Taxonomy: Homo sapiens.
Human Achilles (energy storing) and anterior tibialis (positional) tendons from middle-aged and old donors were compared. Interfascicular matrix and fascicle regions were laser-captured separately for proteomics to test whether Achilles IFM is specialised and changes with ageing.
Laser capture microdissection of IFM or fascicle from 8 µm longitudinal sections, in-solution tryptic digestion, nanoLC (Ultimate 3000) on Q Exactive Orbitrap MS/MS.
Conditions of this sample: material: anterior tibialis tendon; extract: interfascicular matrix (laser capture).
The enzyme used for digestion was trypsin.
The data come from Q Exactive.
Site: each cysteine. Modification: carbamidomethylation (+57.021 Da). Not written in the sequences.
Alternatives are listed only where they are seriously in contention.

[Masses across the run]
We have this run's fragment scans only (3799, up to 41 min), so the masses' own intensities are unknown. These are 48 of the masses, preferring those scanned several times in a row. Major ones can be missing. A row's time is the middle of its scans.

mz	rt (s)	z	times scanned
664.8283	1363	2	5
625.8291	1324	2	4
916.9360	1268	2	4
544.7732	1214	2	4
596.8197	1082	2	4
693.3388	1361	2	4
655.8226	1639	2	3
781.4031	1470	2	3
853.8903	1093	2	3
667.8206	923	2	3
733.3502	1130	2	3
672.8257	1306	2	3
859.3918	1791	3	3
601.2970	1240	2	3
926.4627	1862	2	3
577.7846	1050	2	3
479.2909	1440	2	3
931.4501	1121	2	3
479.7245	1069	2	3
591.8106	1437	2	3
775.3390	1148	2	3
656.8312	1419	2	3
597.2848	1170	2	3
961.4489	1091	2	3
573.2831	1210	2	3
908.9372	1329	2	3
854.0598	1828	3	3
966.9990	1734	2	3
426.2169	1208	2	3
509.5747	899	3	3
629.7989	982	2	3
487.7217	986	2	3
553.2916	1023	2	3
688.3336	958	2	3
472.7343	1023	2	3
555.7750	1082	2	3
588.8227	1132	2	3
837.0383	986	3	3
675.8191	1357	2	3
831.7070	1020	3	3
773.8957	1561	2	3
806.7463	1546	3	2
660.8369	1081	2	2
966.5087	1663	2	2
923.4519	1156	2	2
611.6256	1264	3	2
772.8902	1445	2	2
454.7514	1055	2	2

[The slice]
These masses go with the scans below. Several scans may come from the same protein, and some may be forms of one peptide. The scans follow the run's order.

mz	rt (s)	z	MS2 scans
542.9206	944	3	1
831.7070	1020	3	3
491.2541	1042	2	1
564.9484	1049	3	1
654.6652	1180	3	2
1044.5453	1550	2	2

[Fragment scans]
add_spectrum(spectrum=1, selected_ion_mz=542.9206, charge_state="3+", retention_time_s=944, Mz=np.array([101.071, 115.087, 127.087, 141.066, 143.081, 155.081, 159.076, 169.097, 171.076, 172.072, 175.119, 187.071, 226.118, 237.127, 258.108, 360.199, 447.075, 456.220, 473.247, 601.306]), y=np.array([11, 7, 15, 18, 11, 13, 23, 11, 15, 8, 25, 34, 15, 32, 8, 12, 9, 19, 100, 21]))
First choice: GEVGPAGSP[+15.9949]GSNGAP[+15.9949]GQR (35%)
Source protein: Collagen alpha-1(III) chain (COL3A1, P02461), if the peptide is right
Explained peaks: 101.071 [Q immonium], 127.087 [internal GP-CO], 143.081 [internal P[+15.9949]G-CO], 155.081 [internal GP], 159.076 [a2], 169.097 [internal PA], 171.076 [internal P[+15.9949]G], 172.072 [internal NG], 175.119 [y1], 187.071 [b2], 226.118 [internal GPA], 237.127 [y4^2+], 258.108 [internal GSP[+15.9949]], 360.199 [y3], 456.220 [y4-NH3], 473.247 [y4], 601.306 [y6]

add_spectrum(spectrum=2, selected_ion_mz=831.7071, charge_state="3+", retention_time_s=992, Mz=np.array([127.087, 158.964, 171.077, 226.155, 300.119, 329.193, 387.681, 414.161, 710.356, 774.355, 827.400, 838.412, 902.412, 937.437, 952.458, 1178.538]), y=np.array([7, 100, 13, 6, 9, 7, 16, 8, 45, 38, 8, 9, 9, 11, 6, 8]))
First choice: GDAGPAGPKGEPGSP[+15.9949]GENGAP[+15.9949]GQM[+15.9949]GPR (30%)
Source protein: Collagen alpha-1(I) chain (COL1A1, P02452), if the peptide is right
Explained peaks: 300.119 [internal P[+15.9949]GE], 329.193 [y3], 387.681 [y7^2+], 414.161 [internal P[+15.9949]GEN], 710.356 [y7-CH4SO], 774.355 [y7], 838.412 [y9-CH4SO], 902.412 [y9], 937.437 [b11], 952.458 [y10-CH4SO], 1178.538 [b14]

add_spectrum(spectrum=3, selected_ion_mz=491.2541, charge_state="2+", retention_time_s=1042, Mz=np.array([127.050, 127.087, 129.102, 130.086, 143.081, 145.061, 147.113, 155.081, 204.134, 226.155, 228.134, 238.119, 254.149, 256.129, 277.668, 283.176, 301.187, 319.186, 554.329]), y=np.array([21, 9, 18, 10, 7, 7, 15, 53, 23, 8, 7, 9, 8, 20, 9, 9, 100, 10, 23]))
First choice: GDPGTPGVPGK (85%)
Explained peaks: 127.087 [internal PG-CO], 129.102 [y1-H2O], 130.086 [y1-NH3], 145.061 [a2], 147.113 [y1], 155.081 [internal PG], 204.134 [y2], 238.119 [internal PGT-H2O], 254.149 [internal PGV], 256.129 [internal PGT], 277.668 [y6^2+], 283.176 [y3-H2O], 301.187 [y3], 319.186 [y7-H2O^2+], 554.329 [y6]

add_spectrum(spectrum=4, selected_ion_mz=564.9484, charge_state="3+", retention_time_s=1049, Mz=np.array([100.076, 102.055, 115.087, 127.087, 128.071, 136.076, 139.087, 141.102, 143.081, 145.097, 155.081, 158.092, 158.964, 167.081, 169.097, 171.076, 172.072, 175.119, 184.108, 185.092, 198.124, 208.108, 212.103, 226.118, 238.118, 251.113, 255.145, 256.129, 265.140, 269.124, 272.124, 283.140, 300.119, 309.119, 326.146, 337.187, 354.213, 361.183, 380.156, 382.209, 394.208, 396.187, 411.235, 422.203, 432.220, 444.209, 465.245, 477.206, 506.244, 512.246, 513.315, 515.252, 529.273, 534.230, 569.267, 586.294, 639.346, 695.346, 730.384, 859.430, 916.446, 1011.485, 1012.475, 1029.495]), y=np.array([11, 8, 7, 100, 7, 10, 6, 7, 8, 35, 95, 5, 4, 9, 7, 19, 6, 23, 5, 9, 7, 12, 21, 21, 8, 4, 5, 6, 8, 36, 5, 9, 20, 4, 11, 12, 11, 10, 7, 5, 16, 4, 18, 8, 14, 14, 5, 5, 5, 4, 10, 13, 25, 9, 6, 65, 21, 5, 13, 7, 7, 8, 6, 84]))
First choice: unassigned

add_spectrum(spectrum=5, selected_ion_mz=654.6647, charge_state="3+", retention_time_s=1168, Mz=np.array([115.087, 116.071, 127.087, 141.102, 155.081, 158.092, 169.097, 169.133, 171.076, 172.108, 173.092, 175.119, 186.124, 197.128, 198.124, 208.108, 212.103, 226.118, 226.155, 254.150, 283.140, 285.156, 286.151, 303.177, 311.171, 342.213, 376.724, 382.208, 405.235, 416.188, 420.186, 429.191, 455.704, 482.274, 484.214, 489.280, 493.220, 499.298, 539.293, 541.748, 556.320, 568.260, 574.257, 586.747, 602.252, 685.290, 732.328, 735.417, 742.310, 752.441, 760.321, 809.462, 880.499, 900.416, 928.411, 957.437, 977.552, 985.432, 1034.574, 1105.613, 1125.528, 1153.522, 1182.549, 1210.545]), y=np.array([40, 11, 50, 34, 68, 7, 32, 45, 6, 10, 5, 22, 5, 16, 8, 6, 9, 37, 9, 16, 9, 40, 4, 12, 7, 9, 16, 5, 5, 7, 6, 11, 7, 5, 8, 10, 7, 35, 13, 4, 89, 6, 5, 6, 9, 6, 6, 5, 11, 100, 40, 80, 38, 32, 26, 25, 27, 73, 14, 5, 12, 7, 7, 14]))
First choice: SGDRGETGPAGPAGPVGPVGAR (99%)
Source protein: Collagen alpha-1(I) chain (COL1A1, P02452)
Explained peaks: 127.087 [internal GP-CO], 141.102 [internal PA-CO], 155.081 [internal GP], 158.092 [y1-NH3], 169.097 [internal PA], 169.133 [internal PV-CO], 175.119 [y1], 197.128 [internal PV], 226.118 [internal GPA], 254.150 [internal GPV], 283.140 [internal GPAG], 286.151 [y3-NH3], 303.177 [y3], 311.171 [internal GPVG], 376.724 [y8^2+], 405.235 [y9^2+], 416.188 [b4], 420.186 [b9-H2O^2+], 429.191 [b9^2+], 455.704 [b10-H2O^2+], 482.274 [y5-NH3], 484.214 [b11-H2O^2+], 489.280 [y11^2+], 493.220 [b11^2+], 499.298 [y5], 539.293 [y6-NH3], 541.748 [b12^2+], 556.320 [y6], 568.260 [b13-H2O^2+], 574.257 [a6], 602.252 [b6], 685.290 [b7-H2O], 732.328 [a8], 735.417 [y8-NH3], 742.310 [b8-H2O], 752.441 [y8], 760.321 [b8], 809.462 [y9], 880.499 [y10], 900.416 [a10], 928.411 [b10], 957.437 [a11], 977.552 [y11], 985.432 [b11], 1034.574 [y12], 1105.613 [y13], 1125.528 [a13], 1153.522 [b13], 1182.549 [a14], 1210.545 [b14]

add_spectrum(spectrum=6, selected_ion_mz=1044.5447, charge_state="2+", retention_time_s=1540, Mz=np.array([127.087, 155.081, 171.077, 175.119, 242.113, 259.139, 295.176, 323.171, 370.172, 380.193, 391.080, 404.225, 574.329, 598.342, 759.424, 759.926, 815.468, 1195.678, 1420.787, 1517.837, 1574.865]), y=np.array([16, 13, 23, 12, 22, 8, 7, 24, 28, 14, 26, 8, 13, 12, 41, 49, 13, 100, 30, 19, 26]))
First choice: GSP[+15.9949]GAQGPPGAP[+15.9949]GPLGIAGITGAR (35%)
Source protein: Collagen alpha-1(III) chain (COL3A1, P02461), if the peptide is right
Explained peaks: 127.087 [internal GP-CO], 155.081 [internal GP], 171.077 [internal P[+15.9949]G], 175.119 [y1], 242.113 [internal P[+15.9949]GA], 323.171 [internal PPGA], 370.172 [internal P[+15.9949]GAQ], 380.193 [internal QGPP], 404.225 [y4], 574.329 [y6], 598.342 [y13^2+], 759.424 [y17^2+], 759.926 [y17^2+ 13C], 815.468 [y9], 1195.678 [y13], 1420.787 [y16], 1517.837 [y17], 1574.865 [y18]

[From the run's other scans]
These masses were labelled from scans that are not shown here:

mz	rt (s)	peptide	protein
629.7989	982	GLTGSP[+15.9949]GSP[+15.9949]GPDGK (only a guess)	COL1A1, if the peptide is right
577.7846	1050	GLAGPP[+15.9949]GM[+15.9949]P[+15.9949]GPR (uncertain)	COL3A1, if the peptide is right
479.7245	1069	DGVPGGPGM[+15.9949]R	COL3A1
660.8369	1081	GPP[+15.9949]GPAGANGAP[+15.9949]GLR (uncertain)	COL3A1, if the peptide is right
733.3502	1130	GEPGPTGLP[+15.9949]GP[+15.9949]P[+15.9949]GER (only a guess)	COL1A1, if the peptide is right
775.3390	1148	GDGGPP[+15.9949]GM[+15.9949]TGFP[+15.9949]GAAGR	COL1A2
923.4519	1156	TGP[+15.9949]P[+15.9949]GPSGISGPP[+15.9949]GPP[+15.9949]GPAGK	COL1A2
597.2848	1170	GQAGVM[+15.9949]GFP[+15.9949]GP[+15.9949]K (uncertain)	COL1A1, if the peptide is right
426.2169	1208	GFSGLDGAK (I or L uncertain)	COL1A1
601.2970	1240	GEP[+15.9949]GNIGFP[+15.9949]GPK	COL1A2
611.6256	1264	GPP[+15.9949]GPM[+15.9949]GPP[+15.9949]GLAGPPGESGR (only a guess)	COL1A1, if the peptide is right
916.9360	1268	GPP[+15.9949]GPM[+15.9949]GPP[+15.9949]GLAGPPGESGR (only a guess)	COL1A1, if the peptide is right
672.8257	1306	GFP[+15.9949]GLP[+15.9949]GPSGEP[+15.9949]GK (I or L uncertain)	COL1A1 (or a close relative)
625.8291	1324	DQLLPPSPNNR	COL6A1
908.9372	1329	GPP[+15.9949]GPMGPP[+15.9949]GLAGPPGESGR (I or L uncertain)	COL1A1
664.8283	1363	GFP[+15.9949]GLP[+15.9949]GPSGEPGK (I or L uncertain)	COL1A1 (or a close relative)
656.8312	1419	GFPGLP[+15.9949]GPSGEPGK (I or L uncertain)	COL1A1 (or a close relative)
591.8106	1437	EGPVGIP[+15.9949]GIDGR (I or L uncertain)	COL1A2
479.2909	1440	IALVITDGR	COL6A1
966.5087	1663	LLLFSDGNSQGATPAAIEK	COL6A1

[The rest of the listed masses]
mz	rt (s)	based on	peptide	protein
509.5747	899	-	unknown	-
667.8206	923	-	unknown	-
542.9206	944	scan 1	GEVGPAGSP[+15.9949]GSNGAP[+15.9949]GQR (only a guess)	COL3A1, if the peptide is right
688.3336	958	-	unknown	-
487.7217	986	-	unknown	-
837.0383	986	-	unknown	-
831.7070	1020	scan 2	GDAGPAGPKGEPGSP[+15.9949]GENGAP[+15.9949]GQM[+15.9949]GPR (only a guess)	COL1A1, if the peptide is right
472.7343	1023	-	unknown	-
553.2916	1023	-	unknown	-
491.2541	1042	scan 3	GDPGTPGVPGK	-
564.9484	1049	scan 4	unknown	-
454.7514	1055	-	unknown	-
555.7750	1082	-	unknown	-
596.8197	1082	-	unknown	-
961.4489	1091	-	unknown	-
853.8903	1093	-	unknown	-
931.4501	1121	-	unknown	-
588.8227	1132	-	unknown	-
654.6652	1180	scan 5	SGDRGETGPAGPAGPVGPVGAR	COL1A1
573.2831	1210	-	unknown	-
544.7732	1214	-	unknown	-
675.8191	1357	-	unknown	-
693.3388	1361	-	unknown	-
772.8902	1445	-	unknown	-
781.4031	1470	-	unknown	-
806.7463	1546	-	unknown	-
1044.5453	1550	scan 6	GSP[+15.9949]GAQGPPGAP[+15.9949]GPLGIAGITGAR (only a guess)	COL3A1, if the peptide is right
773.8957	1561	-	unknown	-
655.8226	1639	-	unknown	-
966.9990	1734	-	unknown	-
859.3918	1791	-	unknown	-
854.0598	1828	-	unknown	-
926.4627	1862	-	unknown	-